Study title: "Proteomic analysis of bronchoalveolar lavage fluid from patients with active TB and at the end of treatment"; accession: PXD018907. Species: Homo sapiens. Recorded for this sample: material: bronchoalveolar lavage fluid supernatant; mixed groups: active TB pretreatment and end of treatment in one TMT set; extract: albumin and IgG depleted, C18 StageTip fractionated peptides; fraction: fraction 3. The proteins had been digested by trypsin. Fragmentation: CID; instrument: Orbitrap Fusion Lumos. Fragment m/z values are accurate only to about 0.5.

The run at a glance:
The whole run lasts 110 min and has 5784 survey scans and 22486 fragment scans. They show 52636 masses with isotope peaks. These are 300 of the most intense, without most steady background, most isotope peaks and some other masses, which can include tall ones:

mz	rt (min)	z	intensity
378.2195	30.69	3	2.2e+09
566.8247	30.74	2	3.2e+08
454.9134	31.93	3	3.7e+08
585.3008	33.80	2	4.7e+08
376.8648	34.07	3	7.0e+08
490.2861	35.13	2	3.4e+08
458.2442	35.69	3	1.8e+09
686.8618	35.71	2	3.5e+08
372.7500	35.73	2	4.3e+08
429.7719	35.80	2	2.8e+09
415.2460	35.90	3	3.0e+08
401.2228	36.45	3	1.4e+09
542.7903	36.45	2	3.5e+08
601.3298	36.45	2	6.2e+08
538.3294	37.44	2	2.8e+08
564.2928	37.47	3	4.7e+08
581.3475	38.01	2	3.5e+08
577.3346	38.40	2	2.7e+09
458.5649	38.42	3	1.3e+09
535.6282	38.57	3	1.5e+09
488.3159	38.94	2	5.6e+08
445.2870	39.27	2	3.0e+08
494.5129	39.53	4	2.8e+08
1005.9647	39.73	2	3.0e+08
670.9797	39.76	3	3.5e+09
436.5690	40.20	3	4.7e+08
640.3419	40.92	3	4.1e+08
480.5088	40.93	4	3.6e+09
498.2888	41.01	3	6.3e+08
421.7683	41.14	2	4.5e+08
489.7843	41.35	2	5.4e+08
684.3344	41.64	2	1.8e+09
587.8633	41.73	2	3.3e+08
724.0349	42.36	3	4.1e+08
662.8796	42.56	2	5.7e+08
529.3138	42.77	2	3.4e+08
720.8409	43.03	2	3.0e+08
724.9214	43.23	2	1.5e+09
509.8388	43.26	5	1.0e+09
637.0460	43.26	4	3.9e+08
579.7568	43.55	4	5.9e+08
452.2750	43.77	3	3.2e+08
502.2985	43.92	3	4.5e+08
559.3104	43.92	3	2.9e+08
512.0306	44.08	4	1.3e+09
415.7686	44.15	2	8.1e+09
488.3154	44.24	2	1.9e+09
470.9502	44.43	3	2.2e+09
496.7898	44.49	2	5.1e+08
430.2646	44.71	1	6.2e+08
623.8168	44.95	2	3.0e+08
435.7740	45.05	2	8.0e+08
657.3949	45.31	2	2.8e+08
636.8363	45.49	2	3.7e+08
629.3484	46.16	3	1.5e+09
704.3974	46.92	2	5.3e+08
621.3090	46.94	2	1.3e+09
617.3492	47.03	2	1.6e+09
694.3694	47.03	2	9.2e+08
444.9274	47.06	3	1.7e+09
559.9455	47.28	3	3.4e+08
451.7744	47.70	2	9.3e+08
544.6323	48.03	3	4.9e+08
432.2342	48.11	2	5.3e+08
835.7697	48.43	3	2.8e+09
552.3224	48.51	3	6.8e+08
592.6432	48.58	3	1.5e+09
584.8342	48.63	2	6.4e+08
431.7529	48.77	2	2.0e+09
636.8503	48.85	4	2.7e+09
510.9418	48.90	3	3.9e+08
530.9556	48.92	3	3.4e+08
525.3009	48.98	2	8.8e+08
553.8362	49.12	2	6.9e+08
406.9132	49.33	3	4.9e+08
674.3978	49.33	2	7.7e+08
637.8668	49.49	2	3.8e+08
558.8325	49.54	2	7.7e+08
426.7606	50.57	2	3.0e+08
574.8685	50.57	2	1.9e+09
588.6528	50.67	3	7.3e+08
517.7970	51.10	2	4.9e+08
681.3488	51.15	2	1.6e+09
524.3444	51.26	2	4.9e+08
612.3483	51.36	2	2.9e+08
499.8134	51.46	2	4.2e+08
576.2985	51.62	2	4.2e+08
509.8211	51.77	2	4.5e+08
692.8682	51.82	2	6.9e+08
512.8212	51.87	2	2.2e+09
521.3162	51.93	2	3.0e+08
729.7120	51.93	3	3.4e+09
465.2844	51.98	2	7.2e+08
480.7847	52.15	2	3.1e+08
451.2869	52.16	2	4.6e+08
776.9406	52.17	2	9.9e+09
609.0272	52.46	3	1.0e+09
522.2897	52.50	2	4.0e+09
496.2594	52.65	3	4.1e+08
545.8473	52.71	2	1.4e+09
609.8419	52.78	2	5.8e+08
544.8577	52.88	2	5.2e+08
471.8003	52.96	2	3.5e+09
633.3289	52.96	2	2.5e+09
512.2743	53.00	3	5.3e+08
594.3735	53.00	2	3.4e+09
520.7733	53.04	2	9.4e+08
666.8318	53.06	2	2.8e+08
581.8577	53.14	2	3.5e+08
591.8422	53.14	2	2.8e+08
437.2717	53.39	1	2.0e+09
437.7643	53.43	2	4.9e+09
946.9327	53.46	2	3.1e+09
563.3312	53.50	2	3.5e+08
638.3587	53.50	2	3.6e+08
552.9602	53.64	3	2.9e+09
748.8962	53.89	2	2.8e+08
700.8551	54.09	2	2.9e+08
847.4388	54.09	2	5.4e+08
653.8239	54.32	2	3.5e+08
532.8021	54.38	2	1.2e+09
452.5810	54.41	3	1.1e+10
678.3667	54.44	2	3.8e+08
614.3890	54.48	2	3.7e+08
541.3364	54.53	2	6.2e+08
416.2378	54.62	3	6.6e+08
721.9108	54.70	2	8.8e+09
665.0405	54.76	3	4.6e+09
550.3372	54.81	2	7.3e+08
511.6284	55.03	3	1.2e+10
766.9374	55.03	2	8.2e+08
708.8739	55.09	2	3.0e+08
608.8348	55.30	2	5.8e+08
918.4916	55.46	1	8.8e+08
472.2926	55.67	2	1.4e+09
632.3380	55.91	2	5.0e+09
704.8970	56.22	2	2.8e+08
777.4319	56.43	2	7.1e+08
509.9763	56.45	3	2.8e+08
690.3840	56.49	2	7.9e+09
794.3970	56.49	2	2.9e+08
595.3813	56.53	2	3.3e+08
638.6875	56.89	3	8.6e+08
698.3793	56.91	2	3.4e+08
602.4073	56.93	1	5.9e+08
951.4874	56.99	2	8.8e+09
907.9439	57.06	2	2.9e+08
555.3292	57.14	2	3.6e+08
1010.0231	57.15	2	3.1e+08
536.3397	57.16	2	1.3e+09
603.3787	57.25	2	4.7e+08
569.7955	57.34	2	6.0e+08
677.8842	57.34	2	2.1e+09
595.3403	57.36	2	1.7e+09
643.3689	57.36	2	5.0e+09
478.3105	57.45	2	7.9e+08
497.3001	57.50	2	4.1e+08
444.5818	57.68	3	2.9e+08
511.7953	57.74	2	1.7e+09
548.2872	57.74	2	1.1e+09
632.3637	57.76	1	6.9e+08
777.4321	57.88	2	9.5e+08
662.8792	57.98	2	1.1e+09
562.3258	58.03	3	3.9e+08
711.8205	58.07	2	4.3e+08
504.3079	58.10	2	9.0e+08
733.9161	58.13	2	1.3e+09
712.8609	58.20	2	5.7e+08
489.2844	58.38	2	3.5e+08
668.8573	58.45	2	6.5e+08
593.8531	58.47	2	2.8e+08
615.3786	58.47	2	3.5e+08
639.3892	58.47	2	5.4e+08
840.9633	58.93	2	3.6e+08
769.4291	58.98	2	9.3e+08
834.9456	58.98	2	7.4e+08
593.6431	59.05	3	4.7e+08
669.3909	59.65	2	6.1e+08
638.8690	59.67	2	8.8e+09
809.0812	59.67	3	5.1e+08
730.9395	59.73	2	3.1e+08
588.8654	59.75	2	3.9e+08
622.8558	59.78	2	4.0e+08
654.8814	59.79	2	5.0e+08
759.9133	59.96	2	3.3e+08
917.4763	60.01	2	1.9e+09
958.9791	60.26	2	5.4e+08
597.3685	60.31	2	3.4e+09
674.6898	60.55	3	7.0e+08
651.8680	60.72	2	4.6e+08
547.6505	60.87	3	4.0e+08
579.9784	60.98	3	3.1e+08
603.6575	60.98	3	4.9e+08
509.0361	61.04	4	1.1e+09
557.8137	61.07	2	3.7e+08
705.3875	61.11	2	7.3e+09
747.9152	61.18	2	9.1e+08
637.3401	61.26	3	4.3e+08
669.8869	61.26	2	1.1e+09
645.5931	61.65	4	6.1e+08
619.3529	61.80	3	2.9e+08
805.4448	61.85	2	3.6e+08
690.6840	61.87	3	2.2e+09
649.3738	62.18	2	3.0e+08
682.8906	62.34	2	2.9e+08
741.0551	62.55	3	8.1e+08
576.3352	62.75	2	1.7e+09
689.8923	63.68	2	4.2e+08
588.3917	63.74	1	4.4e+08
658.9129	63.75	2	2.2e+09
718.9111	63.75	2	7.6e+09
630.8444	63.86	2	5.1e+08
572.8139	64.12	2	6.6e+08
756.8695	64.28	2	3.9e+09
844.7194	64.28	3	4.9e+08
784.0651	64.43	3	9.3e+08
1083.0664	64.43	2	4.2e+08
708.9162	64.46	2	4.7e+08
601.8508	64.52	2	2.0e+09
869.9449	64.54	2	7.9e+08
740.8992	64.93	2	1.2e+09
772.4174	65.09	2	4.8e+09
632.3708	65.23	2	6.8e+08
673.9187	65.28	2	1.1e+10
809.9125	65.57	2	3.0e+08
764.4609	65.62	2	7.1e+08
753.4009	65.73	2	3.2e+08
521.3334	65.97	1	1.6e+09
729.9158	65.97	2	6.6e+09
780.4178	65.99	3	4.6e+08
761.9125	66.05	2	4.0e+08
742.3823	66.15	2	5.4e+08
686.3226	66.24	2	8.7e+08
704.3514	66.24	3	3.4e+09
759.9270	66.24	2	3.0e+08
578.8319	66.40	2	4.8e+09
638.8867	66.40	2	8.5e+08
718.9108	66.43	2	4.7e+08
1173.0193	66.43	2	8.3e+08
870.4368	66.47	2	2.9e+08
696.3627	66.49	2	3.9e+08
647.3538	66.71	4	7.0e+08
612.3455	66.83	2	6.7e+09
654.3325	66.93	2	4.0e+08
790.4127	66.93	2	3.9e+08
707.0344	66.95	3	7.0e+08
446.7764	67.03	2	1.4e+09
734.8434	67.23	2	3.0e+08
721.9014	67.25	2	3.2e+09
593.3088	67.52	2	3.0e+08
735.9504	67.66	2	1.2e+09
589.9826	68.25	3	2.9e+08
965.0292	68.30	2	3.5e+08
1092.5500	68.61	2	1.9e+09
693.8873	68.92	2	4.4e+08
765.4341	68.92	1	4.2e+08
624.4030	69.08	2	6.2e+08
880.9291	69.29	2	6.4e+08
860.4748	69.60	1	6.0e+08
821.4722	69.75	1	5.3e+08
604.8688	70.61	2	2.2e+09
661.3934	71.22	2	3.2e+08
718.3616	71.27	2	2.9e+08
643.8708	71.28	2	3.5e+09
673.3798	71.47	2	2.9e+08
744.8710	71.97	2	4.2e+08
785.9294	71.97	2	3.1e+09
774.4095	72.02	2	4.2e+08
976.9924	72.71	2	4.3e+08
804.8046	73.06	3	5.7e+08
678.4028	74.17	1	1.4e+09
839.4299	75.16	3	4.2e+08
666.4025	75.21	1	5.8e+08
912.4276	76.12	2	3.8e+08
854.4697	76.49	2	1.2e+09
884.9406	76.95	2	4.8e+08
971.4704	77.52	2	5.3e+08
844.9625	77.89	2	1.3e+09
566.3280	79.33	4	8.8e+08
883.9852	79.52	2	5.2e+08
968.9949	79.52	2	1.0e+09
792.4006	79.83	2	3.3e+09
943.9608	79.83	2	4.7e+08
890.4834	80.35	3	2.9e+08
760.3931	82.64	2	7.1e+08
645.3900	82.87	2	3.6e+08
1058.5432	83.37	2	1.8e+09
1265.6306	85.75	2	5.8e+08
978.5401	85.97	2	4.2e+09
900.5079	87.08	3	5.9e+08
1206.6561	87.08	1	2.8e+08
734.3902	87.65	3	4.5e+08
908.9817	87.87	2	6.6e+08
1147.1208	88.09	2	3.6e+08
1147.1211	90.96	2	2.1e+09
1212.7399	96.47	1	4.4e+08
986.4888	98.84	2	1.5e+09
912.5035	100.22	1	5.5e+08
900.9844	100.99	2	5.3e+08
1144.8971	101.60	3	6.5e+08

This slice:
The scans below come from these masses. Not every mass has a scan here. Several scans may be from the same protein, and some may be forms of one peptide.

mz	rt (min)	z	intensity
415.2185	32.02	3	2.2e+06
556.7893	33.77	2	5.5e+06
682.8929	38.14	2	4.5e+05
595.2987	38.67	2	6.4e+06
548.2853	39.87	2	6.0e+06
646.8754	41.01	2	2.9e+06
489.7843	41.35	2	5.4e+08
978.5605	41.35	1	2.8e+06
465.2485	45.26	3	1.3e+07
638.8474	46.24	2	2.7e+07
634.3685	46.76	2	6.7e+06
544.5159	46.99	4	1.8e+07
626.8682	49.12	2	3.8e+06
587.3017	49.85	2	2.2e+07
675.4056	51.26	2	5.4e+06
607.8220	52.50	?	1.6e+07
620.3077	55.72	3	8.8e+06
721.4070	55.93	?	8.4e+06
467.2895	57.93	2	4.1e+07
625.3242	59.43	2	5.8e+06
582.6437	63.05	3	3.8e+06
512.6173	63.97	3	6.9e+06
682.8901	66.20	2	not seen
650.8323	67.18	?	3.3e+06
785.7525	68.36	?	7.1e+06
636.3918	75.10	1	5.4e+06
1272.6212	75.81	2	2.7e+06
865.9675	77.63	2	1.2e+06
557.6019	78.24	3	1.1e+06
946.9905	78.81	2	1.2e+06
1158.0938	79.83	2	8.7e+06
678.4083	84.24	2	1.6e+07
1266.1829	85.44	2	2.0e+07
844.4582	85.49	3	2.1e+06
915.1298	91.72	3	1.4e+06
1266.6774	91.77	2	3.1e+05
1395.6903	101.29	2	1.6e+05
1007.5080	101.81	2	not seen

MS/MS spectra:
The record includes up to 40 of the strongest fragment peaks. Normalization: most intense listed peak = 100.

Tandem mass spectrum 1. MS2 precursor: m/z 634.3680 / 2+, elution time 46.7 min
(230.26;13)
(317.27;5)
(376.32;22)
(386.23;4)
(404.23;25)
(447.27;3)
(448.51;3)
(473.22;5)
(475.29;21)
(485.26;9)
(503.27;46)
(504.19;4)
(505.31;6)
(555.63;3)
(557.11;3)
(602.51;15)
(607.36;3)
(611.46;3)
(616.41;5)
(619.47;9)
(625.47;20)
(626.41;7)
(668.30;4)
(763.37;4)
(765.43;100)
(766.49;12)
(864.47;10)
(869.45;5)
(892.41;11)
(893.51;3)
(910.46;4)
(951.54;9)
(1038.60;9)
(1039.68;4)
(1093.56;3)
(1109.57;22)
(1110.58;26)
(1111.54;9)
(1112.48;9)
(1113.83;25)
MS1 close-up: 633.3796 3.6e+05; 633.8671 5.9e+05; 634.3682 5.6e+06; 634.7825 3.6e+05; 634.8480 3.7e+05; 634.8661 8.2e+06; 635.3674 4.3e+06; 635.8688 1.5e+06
Peak annotations: 376.32 = y1 | 505.31 = y2 | 668.30 = y3 | 765.43 = y4 | 864.47 = y5 | 951.54 = y6 | 317.27 = b1 | 404.23 = b2 | 503.27 = b3 | 763.37 = b5 | 892.41 = b6 | 386.23 = b2-H2O | 485.26 = b3-H2O | 475.29 = a3 | 625.47 = parent-H2O 2+ | 504.19 = b3 iso1 | 766.49 = y4 iso1 | 893.51 = b6 iso1
Suggested sequence: (tmt)-SSVPYEK(tmt)
Est. probability: 99%

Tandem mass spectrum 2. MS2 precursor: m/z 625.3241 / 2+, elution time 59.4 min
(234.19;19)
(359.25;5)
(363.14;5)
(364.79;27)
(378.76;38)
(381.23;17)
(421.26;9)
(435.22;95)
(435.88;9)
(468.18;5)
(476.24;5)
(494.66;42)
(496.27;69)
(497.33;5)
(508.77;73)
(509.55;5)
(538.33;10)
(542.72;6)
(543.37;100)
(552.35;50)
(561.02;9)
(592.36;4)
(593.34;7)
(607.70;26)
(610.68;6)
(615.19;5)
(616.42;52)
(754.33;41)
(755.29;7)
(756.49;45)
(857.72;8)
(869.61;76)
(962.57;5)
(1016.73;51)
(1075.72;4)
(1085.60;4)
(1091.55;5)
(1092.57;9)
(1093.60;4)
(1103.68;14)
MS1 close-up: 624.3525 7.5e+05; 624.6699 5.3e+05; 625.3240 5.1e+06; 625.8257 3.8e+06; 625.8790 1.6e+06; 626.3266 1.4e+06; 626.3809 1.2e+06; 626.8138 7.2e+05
Peak annotations: 234.19 = y2 | 381.23 = y3 | 494.66 = y4 | 754.33 = y6 | 359.25 = b1 | 496.27 = b2 | 593.34 = b3 | 756.49 = b4 | 378.76 = b4 2+ | 869.61 = b5 | 435.22 = b5 2+ | 1016.73 = b6 | 508.77 = b6 2+ | 1103.68 = b7 | 552.35 = b7 2+ | 363.14 = y3-H2O | 476.24 = y4-H2O | 1085.60 = b7-H2O | 468.18 = a2 | 1075.72 = a7 | 616.42 = parent-H2O 2+ | 497.33 = b2 iso1 | 755.29 = y6 iso1
Suggested sequence: (tmt)-EHPYLFSQ
Est. probability: 99%

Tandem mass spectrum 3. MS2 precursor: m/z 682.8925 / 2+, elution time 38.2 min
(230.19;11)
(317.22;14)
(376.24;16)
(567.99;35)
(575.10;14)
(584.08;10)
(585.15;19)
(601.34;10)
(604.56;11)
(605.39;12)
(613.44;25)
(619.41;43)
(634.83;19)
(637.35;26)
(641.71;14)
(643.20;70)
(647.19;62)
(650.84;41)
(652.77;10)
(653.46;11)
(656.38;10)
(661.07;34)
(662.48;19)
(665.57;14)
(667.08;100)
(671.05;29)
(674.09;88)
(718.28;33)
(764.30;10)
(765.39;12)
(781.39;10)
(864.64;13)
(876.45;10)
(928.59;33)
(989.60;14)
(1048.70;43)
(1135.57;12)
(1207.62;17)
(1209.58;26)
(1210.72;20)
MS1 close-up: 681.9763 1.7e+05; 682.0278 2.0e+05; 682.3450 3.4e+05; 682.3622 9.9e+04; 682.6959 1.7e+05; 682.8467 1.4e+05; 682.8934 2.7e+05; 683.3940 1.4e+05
Peak annotations: 376.24 = y1 | 647.19 = y4 | 718.28 = b5 | 876.45 = b7 | 989.60 = b8 | 585.15 = b4-H2O | 674.09 = parent-H2O 2+
Suggested sequence: (tmt)-GSTQDSAIK(tmt)
Est. probability: 30%

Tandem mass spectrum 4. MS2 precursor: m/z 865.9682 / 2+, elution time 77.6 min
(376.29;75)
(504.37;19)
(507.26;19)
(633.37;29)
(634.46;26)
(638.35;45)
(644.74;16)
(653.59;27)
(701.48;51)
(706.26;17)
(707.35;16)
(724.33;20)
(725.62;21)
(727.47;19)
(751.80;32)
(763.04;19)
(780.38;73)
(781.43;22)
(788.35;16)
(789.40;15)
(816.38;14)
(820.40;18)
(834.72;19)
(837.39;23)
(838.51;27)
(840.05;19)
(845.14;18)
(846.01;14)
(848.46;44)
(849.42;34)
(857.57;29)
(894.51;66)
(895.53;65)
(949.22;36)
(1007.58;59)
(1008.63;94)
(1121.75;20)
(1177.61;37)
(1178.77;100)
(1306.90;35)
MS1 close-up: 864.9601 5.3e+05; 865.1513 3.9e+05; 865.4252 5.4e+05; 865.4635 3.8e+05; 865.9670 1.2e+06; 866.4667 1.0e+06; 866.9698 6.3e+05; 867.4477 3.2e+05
Peak annotations: 376.29 = y1 | 504.37 = y2 | 633.37 = y3 | 780.38 = y4 | 894.51 = y5 | 1007.58 = y6 | 1177.61 = y8 | 653.59 = y9 2+ | 751.80 = y11 2+ | 724.33 = b8 | 837.39 = b9 | 706.26 = b8-H2O | 820.40 = b9-NH3 | 781.43 = y4 iso1
Suggested sequence: GDGPVQGIINFEQK(tmt)
Est. probability: 99%

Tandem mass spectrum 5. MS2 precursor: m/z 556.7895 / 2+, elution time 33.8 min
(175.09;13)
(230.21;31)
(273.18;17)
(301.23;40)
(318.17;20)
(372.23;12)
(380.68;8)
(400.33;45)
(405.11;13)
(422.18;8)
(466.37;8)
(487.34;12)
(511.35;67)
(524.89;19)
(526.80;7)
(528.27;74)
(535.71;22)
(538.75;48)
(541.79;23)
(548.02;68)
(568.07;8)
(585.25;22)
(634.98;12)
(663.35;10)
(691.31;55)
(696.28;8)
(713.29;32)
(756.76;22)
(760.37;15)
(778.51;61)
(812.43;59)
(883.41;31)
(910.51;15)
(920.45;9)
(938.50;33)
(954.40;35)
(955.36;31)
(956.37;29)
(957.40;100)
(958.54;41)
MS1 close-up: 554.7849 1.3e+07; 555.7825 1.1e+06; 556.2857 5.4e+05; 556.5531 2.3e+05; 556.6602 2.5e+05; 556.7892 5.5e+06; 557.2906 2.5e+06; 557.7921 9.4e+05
Peak annotations: 175.09 = y1 | 422.18 = y3 | 585.25 = y4 | 713.29 = y5 | 812.43 = y6 | 301.23 = b1 | 400.33 = b2 | 528.27 = b3 | 691.31 = b4 | 778.51 = b5 | 938.50 = b6 | 318.17 = y2-NH3 | 405.11 = y3-NH3 | 696.28 = y5-NH3 | 511.35 = b3-NH3 | 760.37 = b5-H2O | 920.45 = b6-H2O | 273.18 = a1 | 372.23 = a2 | 910.51 = a6 | 548.02 = parent-H2O 2+
Suggested sequence: (tmt)-AVQYSC(cam)R
Est. probability: 99%

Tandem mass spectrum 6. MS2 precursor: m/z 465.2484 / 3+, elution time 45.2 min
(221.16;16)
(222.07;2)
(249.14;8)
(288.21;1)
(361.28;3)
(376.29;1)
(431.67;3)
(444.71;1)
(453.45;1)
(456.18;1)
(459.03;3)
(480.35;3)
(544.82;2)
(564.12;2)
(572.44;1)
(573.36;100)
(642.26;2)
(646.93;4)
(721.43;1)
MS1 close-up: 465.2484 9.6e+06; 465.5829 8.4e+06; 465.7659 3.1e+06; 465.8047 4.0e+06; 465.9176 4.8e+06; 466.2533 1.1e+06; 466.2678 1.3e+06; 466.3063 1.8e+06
Peak annotations: 361.28 = y4 2+ | 480.35 = y6 2+ | 573.36 = y8 2+ | 646.93 = y9 2+ | 431.67 = y9 3+ | 249.14 = b2 | 221.16 = a2
Suggested sequence: TFGETHPFTK(tmt)
Est. probability: 99%

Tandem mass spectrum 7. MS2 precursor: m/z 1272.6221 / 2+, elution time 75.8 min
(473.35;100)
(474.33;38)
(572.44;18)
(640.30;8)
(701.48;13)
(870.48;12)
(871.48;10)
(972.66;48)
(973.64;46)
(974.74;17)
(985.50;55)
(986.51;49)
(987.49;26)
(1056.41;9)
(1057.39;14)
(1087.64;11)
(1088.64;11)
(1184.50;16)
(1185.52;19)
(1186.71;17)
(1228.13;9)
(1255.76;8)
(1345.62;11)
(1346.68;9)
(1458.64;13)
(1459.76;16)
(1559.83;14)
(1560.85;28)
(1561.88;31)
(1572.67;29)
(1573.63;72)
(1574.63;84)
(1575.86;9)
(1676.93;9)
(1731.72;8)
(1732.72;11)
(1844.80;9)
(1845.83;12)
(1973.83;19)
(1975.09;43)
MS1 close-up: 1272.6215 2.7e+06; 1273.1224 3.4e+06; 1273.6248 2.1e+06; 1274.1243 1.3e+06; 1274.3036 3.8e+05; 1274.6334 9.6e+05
Peak annotations: 473.35 = y2 | 572.44 = y3 | 701.48 = y4 | 972.66 = y7 | 1087.64 = y8 | 1559.83 = y12 | 640.30 = b3 | 870.48 = b5 | 985.50 = b6 | 1056.41 = b7 | 1184.50 = b8 | 1572.67 = b11 | 474.33 = y2 iso1
Suggested sequence: (tmt)-C(cam)SYTEDAQC(cam)IDGTIEVPK(tmt)
Est. probability: 99%

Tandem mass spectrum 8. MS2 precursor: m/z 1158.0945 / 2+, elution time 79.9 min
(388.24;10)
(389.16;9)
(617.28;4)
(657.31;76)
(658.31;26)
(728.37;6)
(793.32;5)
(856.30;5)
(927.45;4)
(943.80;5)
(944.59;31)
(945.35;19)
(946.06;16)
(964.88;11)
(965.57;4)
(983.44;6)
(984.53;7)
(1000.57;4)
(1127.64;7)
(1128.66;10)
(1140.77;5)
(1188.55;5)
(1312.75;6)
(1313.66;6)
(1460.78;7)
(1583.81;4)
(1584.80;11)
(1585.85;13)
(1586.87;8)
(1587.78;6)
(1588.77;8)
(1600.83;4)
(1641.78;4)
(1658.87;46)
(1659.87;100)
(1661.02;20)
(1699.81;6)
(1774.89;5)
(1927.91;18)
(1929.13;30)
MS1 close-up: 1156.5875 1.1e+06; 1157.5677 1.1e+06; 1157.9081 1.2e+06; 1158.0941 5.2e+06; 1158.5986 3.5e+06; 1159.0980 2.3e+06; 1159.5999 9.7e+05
Peak annotations: nothing assigned
Suggested sequence: unknown

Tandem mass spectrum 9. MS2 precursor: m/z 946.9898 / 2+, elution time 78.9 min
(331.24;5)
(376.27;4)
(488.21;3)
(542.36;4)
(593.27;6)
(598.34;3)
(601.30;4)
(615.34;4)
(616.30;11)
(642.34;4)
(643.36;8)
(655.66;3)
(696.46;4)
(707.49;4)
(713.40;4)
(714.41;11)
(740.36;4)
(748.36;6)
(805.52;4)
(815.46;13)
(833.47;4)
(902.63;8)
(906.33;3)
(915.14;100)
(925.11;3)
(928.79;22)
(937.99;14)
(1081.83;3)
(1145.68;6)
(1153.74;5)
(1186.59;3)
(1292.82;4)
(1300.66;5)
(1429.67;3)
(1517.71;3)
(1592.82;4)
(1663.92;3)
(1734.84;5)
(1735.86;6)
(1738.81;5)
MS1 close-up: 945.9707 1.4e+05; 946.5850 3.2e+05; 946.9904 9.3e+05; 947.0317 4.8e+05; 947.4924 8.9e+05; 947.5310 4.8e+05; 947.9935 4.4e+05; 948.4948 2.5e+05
Peak annotations: 376.27 = y1 | 707.49 = y4 | 1153.74 = y8 | 1300.66 = y9 | 1429.67 = y10 | 1592.82 = y11 | 593.27 = b3 | 740.36 = b4 | 1186.59 = b8 | 1517.71 = b11 | 937.99 = parent-H2O 2+
Suggested sequence: (tmt)-AYEFSETESMLK(tmt)
Est. probability: 90%

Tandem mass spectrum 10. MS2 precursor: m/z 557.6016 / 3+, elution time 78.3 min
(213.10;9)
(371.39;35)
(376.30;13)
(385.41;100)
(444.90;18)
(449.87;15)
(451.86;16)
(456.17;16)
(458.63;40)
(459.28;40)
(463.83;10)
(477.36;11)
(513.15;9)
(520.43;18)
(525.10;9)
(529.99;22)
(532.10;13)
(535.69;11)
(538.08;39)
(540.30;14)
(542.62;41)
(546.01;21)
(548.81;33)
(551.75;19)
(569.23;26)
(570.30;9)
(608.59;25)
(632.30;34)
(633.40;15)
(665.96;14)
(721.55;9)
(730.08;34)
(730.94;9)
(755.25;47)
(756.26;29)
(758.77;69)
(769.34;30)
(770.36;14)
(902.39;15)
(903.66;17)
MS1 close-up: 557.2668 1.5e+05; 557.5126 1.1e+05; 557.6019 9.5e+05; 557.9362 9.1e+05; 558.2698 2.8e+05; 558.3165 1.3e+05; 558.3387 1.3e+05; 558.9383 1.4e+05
Peak annotations: 213.10 = y2 | 456.17 = y4 | 569.23 = y5 | 755.25 = y6 | 902.39 = y7 | 451.86 = y7 2+ | 520.43 = y8 2+ | 632.30 = b3 | 769.34 = b4 | 458.63 = b5 2+ | 608.59 = b7 2+ | 730.08 = b9 2+ | 758.77 = b10 2+ | 449.87 = b5-H2O 2+ | 385.41 = b4 2+ or y9 3+ | 570.30 = y5 iso1 | 633.40 = b3 iso1 | 756.26 = y6 iso1 | 770.36 = b4 iso1
Suggested sequence: (tmt)-TWDHFWLNEGH
Est. probability: 99%

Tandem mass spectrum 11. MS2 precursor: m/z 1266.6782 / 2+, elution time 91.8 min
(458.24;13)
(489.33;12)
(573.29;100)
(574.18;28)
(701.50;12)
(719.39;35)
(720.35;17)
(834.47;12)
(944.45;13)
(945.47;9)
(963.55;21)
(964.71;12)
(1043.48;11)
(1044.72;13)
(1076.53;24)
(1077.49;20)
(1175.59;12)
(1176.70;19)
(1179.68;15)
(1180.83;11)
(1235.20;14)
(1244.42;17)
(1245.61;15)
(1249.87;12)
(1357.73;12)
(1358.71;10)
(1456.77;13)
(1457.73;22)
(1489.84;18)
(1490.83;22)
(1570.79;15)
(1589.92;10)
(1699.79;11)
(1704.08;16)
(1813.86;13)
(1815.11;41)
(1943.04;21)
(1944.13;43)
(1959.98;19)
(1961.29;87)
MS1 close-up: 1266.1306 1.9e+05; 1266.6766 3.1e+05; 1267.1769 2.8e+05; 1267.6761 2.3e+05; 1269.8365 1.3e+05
Peak annotations: 489.33 = y2 | 719.39 = y4 | 834.47 = y5 | 963.55 = y6 | 1076.53 = y7 | 1175.59 = y8 | 1489.84 = y11 | 1959.98 = y15 | 458.24 = b2 | 573.29 = b3 | 944.45 = b6 | 1043.48 = b7 | 1244.42 = b9 | 1357.73 = b10 | 1456.77 = b11 | 1813.86 = b14 | 1570.79 = y12-H2O | 1943.04 = y15-NH3 | 701.50 = y4-H2O or b4 | 574.18 = b3 iso1 | 720.35 = y4 iso1 | 964.71 = y6 iso1 | 1077.49 = y7 iso1 | 1245.61 = b9 iso1 | 1358.71 = b10 iso1
Suggested sequence: (tmt)-VEN(deam)QENVSNLVIEDTELK(tmt)
Est. probability: 95%

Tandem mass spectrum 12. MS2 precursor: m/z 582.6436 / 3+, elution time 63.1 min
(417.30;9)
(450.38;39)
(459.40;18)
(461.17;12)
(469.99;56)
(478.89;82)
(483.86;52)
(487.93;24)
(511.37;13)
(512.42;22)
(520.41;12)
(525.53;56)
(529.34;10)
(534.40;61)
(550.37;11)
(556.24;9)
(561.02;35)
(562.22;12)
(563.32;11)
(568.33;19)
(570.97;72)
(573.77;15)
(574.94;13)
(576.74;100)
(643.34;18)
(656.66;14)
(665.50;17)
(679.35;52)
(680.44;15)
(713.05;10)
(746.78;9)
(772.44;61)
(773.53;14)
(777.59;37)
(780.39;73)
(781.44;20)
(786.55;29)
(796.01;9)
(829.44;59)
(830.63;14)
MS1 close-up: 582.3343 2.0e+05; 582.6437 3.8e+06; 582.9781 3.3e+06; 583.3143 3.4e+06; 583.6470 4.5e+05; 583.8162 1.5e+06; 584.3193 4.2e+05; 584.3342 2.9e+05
Peak annotations: 417.30 = y3 | 679.35 = y5 | 780.39 = y6 | 459.40 = y7 2+ | 487.93 = y8 2+ | 529.34 = b2 | 643.34 = b3 | 772.44 = b4 | 829.44 = b5 | 483.86 = b6 2+ | 534.40 = b7 2+ | 665.50 = b9 2+ | 786.55 = b11 2+ | 713.05 = b10-H2O 2+ | 576.74 = parent-H2O 3+ | 680.44 = y5 iso1 | 773.53 = b4 iso1 | 781.44 = y6 iso1 | 830.63 = b5 iso1
Suggested sequence: (tmt)-WLNEGHTVYLER
Est. probability: 99%

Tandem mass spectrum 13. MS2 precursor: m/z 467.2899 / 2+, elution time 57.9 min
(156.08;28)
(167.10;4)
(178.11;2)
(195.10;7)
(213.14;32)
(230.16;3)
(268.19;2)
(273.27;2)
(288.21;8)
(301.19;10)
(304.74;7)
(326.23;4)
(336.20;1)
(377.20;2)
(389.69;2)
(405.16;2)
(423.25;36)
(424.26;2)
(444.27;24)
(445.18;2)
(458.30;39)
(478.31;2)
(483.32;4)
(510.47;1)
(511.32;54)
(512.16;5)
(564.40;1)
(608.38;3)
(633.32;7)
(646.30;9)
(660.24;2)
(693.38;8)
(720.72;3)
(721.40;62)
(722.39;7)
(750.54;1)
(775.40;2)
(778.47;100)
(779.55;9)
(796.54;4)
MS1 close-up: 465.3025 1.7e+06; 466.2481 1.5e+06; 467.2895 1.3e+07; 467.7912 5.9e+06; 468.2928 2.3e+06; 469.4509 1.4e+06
Peak annotations: 156.08 = y1 | 213.14 = y2 | 326.23 = y3 | 423.25 = y4 | 633.32 = y6 | 301.19 = b1 | 511.32 = b3 | 608.38 = b4 | 721.40 = b5 | 778.47 = b6 | 195.10 = y2-H2O | 405.16 = y4-H2O | 273.27 = a1 | 483.32 = a3 | 693.38 = a5 | 458.30 = parent-H2O 2+ | 424.26 = y4 iso1 | 512.16 = b3 iso1 | 722.39 = b5 iso1 | 779.55 = b6 iso1
Suggested sequence: (tmt)-APLPLGH
Est. probability: 99%

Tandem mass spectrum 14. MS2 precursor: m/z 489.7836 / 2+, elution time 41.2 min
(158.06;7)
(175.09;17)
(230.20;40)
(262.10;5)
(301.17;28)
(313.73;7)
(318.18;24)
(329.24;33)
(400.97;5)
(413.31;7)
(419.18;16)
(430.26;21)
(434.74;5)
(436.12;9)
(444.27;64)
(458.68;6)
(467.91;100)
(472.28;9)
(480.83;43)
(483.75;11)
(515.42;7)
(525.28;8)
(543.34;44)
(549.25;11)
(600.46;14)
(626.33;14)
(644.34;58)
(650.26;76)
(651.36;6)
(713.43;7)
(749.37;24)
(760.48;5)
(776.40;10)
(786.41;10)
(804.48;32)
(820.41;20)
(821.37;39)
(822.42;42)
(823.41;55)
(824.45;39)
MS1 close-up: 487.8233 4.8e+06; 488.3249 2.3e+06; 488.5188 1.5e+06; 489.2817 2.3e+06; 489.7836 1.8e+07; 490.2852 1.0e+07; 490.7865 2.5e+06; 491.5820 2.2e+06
Peak annotations: 175.09 = y1 | 436.12 = y4 | 549.25 = y5 | 430.26 = b2 | 543.34 = b3 | 600.46 = b4 | 804.48 = b6 | 158.06 = y1-NH3 | 419.18 = y4-NH3 | 413.31 = b2-NH3 | 525.28 = b3-H2O | 786.41 = b6-H2O | 515.42 = a3 | 776.40 = a6 | 480.83 = parent-H2O 2+
Suggested sequence: (tmt)-SLLGGM(ox)R
Est. probability: 98%

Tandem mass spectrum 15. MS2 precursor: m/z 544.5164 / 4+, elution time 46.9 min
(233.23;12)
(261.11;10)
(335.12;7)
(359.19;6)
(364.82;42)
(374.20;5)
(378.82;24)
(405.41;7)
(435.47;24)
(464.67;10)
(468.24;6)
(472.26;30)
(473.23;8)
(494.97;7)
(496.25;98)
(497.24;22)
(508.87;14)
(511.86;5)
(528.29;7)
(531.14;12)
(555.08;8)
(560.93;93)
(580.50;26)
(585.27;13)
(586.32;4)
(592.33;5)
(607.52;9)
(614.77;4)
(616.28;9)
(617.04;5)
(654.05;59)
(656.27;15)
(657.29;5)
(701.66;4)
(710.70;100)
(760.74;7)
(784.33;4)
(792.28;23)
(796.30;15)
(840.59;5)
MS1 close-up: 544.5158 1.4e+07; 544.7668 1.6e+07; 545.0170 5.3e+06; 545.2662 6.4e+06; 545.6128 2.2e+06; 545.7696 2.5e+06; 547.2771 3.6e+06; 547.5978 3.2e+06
Against scan 2, this peptide measures about 925.40 Da heavier. Recurring here: scan 2's b1, b2, b4 2+, b5 2+ and b6 2+.
Peak annotations: 335.12 = y2 | 472.26 = y3 | 585.27 = y4 | 656.27 = y5 | 784.33 = y6 | 580.50 = y9 2+ | 654.05 = y10 2+ | 710.70 = y11 2+ | 792.28 = y12 2+ | 840.59 = y13 2+ | 560.93 = y13 3+ | 359.19 = b1 | 496.25 = b2 | 378.82 = b4 2+ | 435.47 = b5 2+ | 508.87 = b6 2+ | 616.28 = b8 2+ | 796.30 = b11 2+ | 607.52 = b8-H2O 2+ | 468.24 = a2 | 473.23 = y3 iso1 | 497.24 = b2 iso1 | 586.32 = y4 iso1 | 657.29 = y5 iso1
Suggested sequence: (tmt)-EHPYLFSQC(cam)QAIHC(cam)R
Est. probability: 99%

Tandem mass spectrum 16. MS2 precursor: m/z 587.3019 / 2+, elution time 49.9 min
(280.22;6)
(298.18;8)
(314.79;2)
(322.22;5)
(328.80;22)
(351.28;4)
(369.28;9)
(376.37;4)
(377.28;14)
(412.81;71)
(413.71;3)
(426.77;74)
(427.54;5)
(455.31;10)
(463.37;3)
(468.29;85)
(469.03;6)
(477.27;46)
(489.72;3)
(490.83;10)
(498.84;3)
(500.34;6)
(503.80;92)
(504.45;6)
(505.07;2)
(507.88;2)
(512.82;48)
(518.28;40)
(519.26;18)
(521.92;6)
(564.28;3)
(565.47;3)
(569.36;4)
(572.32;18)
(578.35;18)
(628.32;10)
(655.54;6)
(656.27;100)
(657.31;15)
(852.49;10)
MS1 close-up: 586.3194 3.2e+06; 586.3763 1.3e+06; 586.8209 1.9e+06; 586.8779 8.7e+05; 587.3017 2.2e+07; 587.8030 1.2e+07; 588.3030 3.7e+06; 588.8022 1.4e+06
Peak annotations: 322.22 = y3 | 518.28 = y5 | 519.26 = b3 | 656.27 = b4 | 377.28 = b5 2+ | 852.49 = b6 | 426.77 = b6 2+ | 477.27 = b7 2+ | 512.82 = b8 2+ | 500.34 = y5-H2O | 628.32 = a4 | 578.35 = parent-H2O 2+ | 657.31 = b4 iso1
Suggested sequence: (tmt)-ASMHPVTAM
Est. probability: 99%

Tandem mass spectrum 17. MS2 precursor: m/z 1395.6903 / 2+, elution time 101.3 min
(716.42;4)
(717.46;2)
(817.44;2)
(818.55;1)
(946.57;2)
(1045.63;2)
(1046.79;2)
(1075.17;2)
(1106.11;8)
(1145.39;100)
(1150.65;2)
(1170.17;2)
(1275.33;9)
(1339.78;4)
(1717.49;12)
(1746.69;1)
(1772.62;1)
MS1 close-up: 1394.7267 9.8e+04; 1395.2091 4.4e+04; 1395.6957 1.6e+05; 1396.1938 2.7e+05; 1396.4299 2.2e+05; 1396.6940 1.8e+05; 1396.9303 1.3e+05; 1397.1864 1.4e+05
Peak annotations: 716.42 = y4 | 817.44 = y5 | 946.57 = y6 | 1045.63 = y7 | 717.46 = y4 iso1 | 818.55 = y5 iso1
Suggested sequence: (ac)-AEPLQPDPGAAEDAAAQAVETPGWK(tmt)
Est. probability: 60%

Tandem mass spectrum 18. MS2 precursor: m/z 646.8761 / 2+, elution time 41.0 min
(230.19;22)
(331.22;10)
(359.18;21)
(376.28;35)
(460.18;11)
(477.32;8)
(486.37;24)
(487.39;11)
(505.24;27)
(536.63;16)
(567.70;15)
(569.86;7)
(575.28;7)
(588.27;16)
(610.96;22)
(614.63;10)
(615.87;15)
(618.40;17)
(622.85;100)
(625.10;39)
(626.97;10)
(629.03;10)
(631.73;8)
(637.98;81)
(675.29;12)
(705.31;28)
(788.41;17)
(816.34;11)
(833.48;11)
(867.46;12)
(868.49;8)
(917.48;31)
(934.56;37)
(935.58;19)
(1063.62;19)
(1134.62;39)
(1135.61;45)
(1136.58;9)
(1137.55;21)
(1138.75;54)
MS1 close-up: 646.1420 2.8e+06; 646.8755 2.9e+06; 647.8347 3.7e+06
Peak annotations: 376.28 = y1 | 505.24 = y2 | 618.40 = y3 | 705.31 = y4 | 833.48 = y5 | 934.56 = y6 | 359.18 = b1 | 460.18 = b2 | 588.27 = b3 | 675.29 = b4 | 788.41 = b5 | 917.48 = b6 | 331.22 = a1 | 637.98 = parent-H2O 2+ | 935.58 = y6 iso1
Suggested sequence: (tmt)-ETQSIEK(tmt)
Est. probability: 99%

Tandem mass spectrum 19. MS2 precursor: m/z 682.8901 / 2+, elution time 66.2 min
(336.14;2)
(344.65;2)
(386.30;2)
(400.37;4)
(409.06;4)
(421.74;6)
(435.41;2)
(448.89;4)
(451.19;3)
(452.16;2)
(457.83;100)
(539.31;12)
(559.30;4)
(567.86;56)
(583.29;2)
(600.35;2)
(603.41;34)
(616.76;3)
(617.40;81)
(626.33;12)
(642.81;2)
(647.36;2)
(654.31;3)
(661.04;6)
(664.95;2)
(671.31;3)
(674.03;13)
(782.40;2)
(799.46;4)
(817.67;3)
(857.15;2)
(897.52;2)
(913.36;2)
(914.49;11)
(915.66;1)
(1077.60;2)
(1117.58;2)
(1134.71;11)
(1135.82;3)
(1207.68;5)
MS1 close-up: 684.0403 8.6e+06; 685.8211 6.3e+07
Peak annotations: 451.19 = y4 | 386.30 = b1 | 600.35 = b3 | 671.31 = b4 | 799.46 = b5 | 400.37 = b5 2+ | 914.49 = b6 | 457.83 = b6 2+ | 1077.60 = b7 | 539.31 = b7 2+ | 1134.71 = b8 | 567.86 = b8 2+ | 617.40 = b9 2+ | 654.31 = b4-NH3 | 782.40 = b5-NH3 | 897.52 = b6-NH3 | 1117.58 = b8-NH3 | 674.03 = parent-H2O 2+ | 915.66 = b6 iso1 | 1135.82 = b8 iso1
Suggested sequence: (tmt)-RTIAQDYGVL
Est. probability: 99%

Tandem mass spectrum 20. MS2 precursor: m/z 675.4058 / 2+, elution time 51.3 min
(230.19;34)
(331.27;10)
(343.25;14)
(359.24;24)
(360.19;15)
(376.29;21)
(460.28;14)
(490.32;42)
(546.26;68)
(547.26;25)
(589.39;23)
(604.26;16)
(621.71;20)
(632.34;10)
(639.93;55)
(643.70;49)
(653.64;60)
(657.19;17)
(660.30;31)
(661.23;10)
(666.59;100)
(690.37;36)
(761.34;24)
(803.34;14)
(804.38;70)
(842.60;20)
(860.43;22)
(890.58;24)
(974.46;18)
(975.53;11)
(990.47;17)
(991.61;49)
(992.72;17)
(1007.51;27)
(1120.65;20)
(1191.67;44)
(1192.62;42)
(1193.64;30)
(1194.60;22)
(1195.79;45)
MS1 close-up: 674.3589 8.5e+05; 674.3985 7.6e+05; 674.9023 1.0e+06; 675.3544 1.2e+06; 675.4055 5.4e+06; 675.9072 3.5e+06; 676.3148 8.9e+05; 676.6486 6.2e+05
Peak annotations: 376.29 = y1 | 490.32 = y2 | 589.39 = y3 | 690.37 = y4 | 890.58 = y6 | 991.61 = y7 | 359.24 = b1 | 460.28 = b2 | 547.26 = b3 | 660.30 = b4 | 761.34 = b5 | 860.43 = b6 | 974.46 = b7 | 331.27 = a1 | 632.34 = a4 | 666.59 = parent-H2O 2+ | 661.23 = b4 iso1 | 975.53 = b7 iso1 | 992.72 = y7 iso1
Suggested sequence: (tmt)-ETSLTVNK(tmt)
Est. probability: 99%

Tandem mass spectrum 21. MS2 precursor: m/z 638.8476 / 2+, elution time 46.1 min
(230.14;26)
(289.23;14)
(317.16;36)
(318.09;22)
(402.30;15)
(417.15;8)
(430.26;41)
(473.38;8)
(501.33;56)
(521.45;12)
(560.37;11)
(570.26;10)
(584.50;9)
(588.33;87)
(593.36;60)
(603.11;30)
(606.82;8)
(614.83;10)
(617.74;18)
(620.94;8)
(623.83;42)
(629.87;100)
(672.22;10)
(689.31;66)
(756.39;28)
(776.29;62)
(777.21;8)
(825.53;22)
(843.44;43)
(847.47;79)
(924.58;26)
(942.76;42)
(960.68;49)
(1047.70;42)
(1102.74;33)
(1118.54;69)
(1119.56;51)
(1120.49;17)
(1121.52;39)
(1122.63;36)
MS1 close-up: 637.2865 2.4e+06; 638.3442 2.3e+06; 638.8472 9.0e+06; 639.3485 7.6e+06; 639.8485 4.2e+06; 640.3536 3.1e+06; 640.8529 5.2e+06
Peak annotations: 689.31 = y6 | 776.29 = y7 | 847.47 = y8 | 317.16 = b1 | 430.26 = b2 | 501.33 = b3 | 588.33 = b4 | 756.39 = b6 | 843.44 = b7 | 417.15 = y3-NH3 | 672.22 = y6-NH3 | 570.26 = b4-H2O | 825.53 = b7-H2O | 924.58 = b8-H2O | 289.23 = a1 | 402.30 = a2 | 473.38 = a3 | 560.37 = a4 | 629.87 = parent-H2O 2+ | 777.21 = y7 iso1
Suggested sequence: (tmt)-SLASPASVC(cam)R
Est. probability: 99%

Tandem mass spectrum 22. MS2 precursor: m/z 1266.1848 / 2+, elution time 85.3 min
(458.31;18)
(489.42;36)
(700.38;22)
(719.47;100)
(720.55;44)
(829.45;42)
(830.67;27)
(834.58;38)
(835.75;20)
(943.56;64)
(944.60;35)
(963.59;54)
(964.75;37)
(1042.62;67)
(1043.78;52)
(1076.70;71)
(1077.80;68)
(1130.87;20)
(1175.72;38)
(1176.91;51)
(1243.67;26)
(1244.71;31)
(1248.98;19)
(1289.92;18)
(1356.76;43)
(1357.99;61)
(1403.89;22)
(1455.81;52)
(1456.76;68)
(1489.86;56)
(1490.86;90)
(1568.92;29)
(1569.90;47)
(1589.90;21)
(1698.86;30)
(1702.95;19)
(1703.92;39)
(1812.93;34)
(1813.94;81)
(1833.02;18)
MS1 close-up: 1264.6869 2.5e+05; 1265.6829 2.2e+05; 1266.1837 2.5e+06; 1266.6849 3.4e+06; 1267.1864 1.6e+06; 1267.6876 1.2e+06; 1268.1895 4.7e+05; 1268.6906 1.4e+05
Compared with scan 11, the neutral mass is about 0.99 Da lighter. Recurring here: that scan's b2, y2, y4, y5, y6, y7, y8 and y11.
Peak annotations: 489.42 = y2 | 719.47 = y4 | 834.58 = y5 | 963.59 = y6 | 1076.70 = y7 | 1175.72 = y8 | 1489.86 = y11 | 1702.95 = y13 | 458.31 = b2 | 700.38 = b4 | 829.45 = b5 | 943.56 = b6 | 1042.62 = b7 | 1243.67 = b9 | 1356.76 = b10 | 1455.81 = b11 | 1568.92 = b12 | 1812.93 = b14 | 720.55 = y4 iso1 | 835.75 = y5 iso1 | 944.60 = b6 iso1 | 964.75 = y6 iso1 | 1043.78 = b7 iso1
Suggested sequence: (tmt)-VENQENVSNLVIEDTELK(tmt)
Est. probability: 99%

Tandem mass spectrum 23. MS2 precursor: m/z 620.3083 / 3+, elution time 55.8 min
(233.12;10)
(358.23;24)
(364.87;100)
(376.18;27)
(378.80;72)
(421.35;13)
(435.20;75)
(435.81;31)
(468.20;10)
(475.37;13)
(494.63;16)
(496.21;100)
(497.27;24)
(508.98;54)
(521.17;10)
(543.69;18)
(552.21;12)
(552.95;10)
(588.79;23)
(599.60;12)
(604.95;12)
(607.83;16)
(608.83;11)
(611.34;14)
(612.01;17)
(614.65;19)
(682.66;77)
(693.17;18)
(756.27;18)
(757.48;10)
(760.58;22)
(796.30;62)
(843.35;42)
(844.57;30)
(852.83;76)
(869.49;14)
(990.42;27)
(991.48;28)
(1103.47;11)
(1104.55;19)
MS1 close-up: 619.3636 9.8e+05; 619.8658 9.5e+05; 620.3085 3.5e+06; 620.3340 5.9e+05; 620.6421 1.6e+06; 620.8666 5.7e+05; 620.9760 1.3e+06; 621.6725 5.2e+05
Relative to scan 15, this peptide measures about 316.13 Da lighter. Shared peaks include that scan's b2, b5 2+, b6 2+ and b11 2+. Moved by the same mass, divided by the ion's charge: that scan's y6 to 468.20 (y4 here), y13 2+ to 682.66 (y11 2+ here).
Peak annotations: 468.20 = y4 | 843.35 = y7 | 990.42 = y8 | 682.66 = y11 2+ | 496.21 = b2 | 869.49 = b5 | 435.20 = b5 2+ | 508.98 = b6 2+ | 760.58 = b10 2+ | 796.30 = b11 2+ | 852.83 = b12 2+ | 378.80 = y6 2+ or b4 2+ | 552.21 = y9 2+ or b7 2+ | 756.27 = y6 or b4 | 1103.47 = y9 or b7 | 614.65 = parent-H2O 3+ | 497.27 = b2 iso1
Suggested sequence: (tmt)-EHPYLFSQC(cam)QAIH
Est. probability: 99%

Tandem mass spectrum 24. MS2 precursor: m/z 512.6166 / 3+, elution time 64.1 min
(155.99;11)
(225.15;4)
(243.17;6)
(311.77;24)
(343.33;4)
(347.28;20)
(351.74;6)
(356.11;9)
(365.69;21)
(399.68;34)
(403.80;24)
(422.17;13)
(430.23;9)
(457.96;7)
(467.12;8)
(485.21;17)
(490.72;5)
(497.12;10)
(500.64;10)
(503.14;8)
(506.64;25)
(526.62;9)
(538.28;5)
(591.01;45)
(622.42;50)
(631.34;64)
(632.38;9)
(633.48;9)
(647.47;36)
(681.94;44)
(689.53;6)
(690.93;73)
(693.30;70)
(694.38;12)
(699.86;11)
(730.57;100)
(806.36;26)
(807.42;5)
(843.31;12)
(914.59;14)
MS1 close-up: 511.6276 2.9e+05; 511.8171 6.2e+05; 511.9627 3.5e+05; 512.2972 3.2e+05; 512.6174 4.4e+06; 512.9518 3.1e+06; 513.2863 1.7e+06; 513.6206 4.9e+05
Peak annotations: 155.99 = y1 | 356.11 = y3 | 485.21 = y4 | 622.42 = y5 | 311.77 = y5 2+ | 693.30 = y6 | 347.28 = y6 2+ | 806.36 = y7 | 403.80 = y7 2+ | 430.23 = b2 | 631.34 = b4 | 730.57 = b5 | 365.69 = b5 2+ | 843.31 = b6 | 422.17 = b6 2+ | 914.59 = b7 | 457.96 = b7 2+ | 526.62 = b8 2+ | 591.01 = b9 2+ | 647.47 = b10 2+ | 690.93 = b11 2+ | 225.15 = y2-H2O | 467.12 = y4-H2O | 681.94 = b11-H2O 2+ | 506.64 = parent-H2O 3+ | 632.38 = b4 iso1 | 694.38 = y6 iso1 | 807.42 = y7 iso1
Suggested sequence: (tmt)-SLSNVIAHEISH
Est. probability: 99%

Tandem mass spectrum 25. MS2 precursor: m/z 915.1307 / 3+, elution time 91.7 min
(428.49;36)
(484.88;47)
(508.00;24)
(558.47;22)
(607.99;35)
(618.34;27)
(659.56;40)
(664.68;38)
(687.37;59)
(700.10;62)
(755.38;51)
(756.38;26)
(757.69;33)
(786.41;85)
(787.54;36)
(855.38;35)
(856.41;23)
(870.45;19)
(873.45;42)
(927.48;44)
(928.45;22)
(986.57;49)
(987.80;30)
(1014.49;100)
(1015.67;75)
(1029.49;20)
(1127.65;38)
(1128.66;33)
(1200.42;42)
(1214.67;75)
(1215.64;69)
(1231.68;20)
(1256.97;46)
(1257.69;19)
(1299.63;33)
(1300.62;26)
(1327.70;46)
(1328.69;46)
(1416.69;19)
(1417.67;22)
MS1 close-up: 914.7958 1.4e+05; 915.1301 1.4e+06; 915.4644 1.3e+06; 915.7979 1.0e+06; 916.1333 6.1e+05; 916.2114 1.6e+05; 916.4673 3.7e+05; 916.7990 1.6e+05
Peak annotations: 618.34 = y5 | 755.38 = y6 | 870.45 = y7 | 927.48 = y8 | 1014.49 = y9 | 508.00 = y9 2+ | 1127.65 = y10 | 1214.67 = y11 | 607.99 = y11 2+ | 1327.70 = y12 | 664.68 = y12 2+ | 757.69 = y14 2+ | 1029.49 = y19 2+ | 687.37 = b5 | 786.41 = b6 | 873.45 = b7 | 986.57 = b8 | 558.47 = b9 2+ | 1416.69 = b12 | 1256.97 = b22 2+ | 1299.63 = b11-H2O | 700.10 = b12-H2O 2+ | 1200.42 = y23 2+ or b21 2+ | 756.38 = y6 iso1 | 787.54 = b6 iso1 | 928.45 = y8 iso1 | 1015.67 = y9 iso1 | 1128.66 = y10 iso1 | 1215.64 = y11 iso1 | 1300.62 = b11-H2O iso1 | 1328.69 = y12 iso1
Suggested sequence: (tmt)-DGVADVSIEDSVISLSGDHC(cam)IIGR
Est. probability: 99%

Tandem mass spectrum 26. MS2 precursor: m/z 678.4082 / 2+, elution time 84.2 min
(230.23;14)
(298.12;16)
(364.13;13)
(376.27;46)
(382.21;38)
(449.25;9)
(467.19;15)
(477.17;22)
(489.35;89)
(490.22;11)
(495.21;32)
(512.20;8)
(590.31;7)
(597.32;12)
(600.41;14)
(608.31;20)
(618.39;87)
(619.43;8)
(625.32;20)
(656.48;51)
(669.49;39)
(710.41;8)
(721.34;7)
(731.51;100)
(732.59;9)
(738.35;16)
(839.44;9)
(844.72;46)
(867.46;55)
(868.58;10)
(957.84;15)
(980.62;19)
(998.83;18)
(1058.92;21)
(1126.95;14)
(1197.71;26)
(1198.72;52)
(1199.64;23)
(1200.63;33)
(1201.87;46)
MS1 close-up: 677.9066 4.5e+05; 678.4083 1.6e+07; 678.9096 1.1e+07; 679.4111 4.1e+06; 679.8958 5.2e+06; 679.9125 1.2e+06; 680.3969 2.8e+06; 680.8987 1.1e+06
Peak annotations: nothing assigned
Suggested sequence: no peptide assigned

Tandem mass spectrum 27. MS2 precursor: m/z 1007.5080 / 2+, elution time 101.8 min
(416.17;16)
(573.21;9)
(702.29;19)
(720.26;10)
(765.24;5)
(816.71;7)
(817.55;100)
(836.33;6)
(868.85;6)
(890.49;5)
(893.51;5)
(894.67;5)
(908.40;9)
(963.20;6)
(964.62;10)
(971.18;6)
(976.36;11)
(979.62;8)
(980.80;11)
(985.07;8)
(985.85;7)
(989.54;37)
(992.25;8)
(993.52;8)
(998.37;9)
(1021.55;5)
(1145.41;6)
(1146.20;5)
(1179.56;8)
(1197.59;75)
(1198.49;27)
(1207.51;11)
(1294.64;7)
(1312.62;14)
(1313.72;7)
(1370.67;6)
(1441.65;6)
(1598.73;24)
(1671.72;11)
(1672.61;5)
Peak annotations: 416.17 = y3 | 993.52 = y7 | 1197.59 = y9 | 1312.62 = y10 | 1441.65 = y11 | 1671.72 = y13 | 836.33 = y13 2+ | 573.21 = b3 | 702.29 = b4 | 817.55 = b5 | 1021.55 = b7 | 1207.51 = b8 | 1370.67 = b9 | 1598.73 = b11 | 976.36 = y7-NH3 | 1294.64 = y10-H2O | 1179.56 = y9-H2O or a8 | 998.37 = parent-H2O 2+ | 1198.49 = y9 iso1 | 1313.72 = y10 iso1 | 1672.61 = y13 iso1
Suggested sequence: (tmt)-LTEEN(deam)GFWYLDQIR
Est. probability: 99%

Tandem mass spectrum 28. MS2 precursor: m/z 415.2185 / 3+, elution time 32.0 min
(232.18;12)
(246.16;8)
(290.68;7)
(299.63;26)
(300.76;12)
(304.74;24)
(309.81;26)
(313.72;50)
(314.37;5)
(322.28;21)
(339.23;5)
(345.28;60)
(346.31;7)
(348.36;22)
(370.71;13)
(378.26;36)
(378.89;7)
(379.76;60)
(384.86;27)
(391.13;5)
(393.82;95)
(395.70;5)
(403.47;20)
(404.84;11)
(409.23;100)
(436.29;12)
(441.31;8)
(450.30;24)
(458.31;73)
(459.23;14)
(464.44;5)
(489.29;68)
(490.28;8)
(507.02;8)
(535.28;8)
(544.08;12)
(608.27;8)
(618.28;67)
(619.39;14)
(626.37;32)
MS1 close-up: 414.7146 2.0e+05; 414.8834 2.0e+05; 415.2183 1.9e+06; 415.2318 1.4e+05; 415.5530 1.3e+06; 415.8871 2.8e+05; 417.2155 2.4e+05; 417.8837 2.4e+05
Peak annotations: 232.18 = y2 | 345.28 = y3 | 458.31 = y4 | 618.28 = y5 | 309.81 = y5 2+ | 378.26 = y6 2+ | 464.44 = y8 2+ | 489.29 = b3 | 626.37 = b4 | 313.72 = b4 2+ | 393.82 = b5 2+ | 450.30 = b6 2+ | 507.02 = b7 2+ | 535.28 = b8 2+ | 304.74 = b4-H2O 2+ | 384.86 = b5-H2O 2+ | 441.31 = b6-H2O 2+ or y4-NH3 | 409.23 = parent-H2O 3+ | 459.23 = y4 iso1 | 490.28 = b3 iso1 | 619.39 = y5 iso1
Suggested sequence: (tmt)-SGDHC(cam)IIGR
Est. probability: 99%

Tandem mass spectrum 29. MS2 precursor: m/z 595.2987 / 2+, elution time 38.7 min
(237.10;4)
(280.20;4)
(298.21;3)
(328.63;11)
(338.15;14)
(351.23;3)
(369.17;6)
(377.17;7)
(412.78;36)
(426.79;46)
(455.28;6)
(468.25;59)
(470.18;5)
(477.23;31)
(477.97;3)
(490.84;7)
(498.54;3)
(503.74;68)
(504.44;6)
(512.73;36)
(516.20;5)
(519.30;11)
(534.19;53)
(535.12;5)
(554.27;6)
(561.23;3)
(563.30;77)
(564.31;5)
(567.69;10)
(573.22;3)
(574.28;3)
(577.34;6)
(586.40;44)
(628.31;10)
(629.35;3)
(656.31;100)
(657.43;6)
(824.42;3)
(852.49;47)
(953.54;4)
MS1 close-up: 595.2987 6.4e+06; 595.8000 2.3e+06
Compared with scan 16, this peptide measures about 15.99 Da heavier. The peaks in common include scan 16's b3, b4, b6, b6 2+, b7 2+ and b8 2+. Shifted by that mass: that scan's y3 to 338.15, y5 to 534.19.
Peak annotations: 237.10 = y2 | 338.15 = y3 | 534.19 = y5 | 519.30 = b3 | 656.31 = b4 | 328.63 = b4 2+ | 852.49 = b6 | 426.79 = b6 2+ | 953.54 = b7 | 477.23 = b7 2+ | 512.73 = b8 2+ | 516.20 = y5-H2O | 628.31 = a4 | 586.40 = parent-H2O 2+ | 535.12 = y5 iso1 | 657.43 = b4 iso1
Suggested sequence: (tmt)-ASMHPVTAM(ox)
Est. probability: 99%

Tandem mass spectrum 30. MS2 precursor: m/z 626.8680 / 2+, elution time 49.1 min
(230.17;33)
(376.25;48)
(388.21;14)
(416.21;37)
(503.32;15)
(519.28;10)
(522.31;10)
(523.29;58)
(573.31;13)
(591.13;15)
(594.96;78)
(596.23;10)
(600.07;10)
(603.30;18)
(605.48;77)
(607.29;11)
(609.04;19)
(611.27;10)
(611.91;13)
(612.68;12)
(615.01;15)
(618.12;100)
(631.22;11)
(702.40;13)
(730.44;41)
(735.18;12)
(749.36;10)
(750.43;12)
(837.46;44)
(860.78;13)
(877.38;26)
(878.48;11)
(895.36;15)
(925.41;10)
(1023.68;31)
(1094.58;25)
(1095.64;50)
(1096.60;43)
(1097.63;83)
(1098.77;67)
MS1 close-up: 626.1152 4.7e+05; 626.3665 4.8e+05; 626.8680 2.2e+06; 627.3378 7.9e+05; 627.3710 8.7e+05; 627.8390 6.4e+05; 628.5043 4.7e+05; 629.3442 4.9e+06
Peak annotations: 376.25 = y1 | 523.29 = y2 | 750.43 = y4 | 837.46 = y5 | 416.21 = b2 | 503.32 = b3 | 631.22 = b4 | 730.44 = b5 | 877.38 = b6 | 388.21 = a2 | 603.30 = a4 | 702.40 = a5 | 618.12 = parent-H2O 2+ | 878.48 = b6 iso1
Suggested sequence: (tmt)-GESQVFK(tmt)
Est. probability: 80%

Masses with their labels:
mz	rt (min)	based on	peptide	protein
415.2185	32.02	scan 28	(tmt)-SGDHC(cam)IIGR	SOD1
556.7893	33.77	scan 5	(tmt)-AVQYSC(cam)R	RBP4
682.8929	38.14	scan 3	(tmt)-GSTQDSAIK(tmt) (only a guess)	PDIA4, if the peptide is right
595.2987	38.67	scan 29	(tmt)-ASMHPVTAM(ox)	LTA4H
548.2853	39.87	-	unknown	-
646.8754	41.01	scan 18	(tmt)-ETQSIEK(tmt)	PRG4
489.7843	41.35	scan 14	(tmt)-SLLGGM(ox)R	ATG2A
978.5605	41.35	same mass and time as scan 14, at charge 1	(tmt)-SLLGGM(ox)R	ATG2A
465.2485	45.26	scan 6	TFGETHPFTK(tmt)	LTA4H
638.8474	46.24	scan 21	(tmt)-SLASPASVC(cam)R	LTA4H
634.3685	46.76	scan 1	(tmt)-SSVPYEK(tmt)	LTA4H
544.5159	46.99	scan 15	(tmt)-EHPYLFSQC(cam)QAIHC(cam)R	LTA4H
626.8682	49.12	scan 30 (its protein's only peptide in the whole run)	(tmt)-GESQVFK(tmt) (uncertain)	JAML, if the peptide is right (rests on one peptide)
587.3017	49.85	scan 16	(tmt)-ASMHPVTAM	LTA4H
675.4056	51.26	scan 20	(tmt)-ETSLTVNK(tmt)	PRG4
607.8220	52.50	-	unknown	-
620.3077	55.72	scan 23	(tmt)-EHPYLFSQC(cam)QAIH	LTA4H
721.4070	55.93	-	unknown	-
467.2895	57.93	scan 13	(tmt)-APLPLGH	LTA4H (or a close relative)
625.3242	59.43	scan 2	(tmt)-EHPYLFSQ	LTA4H
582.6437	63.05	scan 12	(tmt)-WLNEGHTVYLER	LTA4H
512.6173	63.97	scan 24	(tmt)-SLSNVIAHEISH	LTA4H
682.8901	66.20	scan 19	(tmt)-RTIAQDYGVL	PRDX1
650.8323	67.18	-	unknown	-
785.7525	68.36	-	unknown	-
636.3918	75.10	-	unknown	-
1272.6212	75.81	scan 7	(tmt)-C(cam)SYTEDAQC(cam)IDGTIEVPK(tmt)	APOH
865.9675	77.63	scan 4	GDGPVQGIINFEQK(tmt)	SOD1
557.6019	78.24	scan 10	(tmt)-TWDHFWLNEGH	LTA4H
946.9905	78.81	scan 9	(tmt)-AYEFSETESMLK(tmt)	LTA4H
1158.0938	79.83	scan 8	unknown	-
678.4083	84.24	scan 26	unknown	-
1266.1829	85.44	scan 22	(tmt)-VENQENVSNLVIEDTELK(tmt)	CAP1
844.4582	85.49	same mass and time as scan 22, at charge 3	(tmt)-VENQENVSNLVIEDTELK(tmt)	CAP1
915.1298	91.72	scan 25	(tmt)-DGVADVSIEDSVISLSGDHC(cam)IIGR	SOD1
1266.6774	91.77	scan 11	(tmt)-VEN(deam)QENVSNLVIEDTELK(tmt)	CAP1
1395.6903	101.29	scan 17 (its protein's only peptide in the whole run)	(ac)-AEPLQPDPGAAEDAAAQAVETPGWK(tmt) (uncertain)	HEBP2, if the peptide is right (rests on one peptide)
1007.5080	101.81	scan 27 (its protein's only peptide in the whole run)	(tmt)-LTEEN(deam)GFWYLDQIR	NAT1 (rests on one peptide)

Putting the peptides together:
- Scans 1, 2, 6, 9, 10, 12, 13, 15, 16, 21, 23, 24 and 29: 12 peptides of Leukotriene A-4 hydrolase (LTA4H, P09960). These scans cover residues 9-18, 128-142, 232-243, 289-300, 311-327, 356-365, 380-386, 511-517 and 594-602 of its 611 residues. 1 of the peptides could also come from a close relative.
- Scans 4, 25 and 28: 3 peptides of Superoxide dismutase [Cu-Zn] (SOD1, P00441). These scans cover residues 11-24 and 93-116 of its 154 residues.
- Scans 18 and 20: 2 peptides of Proteoglycan 4 (PRG4, Q92954). These scans cover residues 273-280 and 309-315 of its 1404 residues.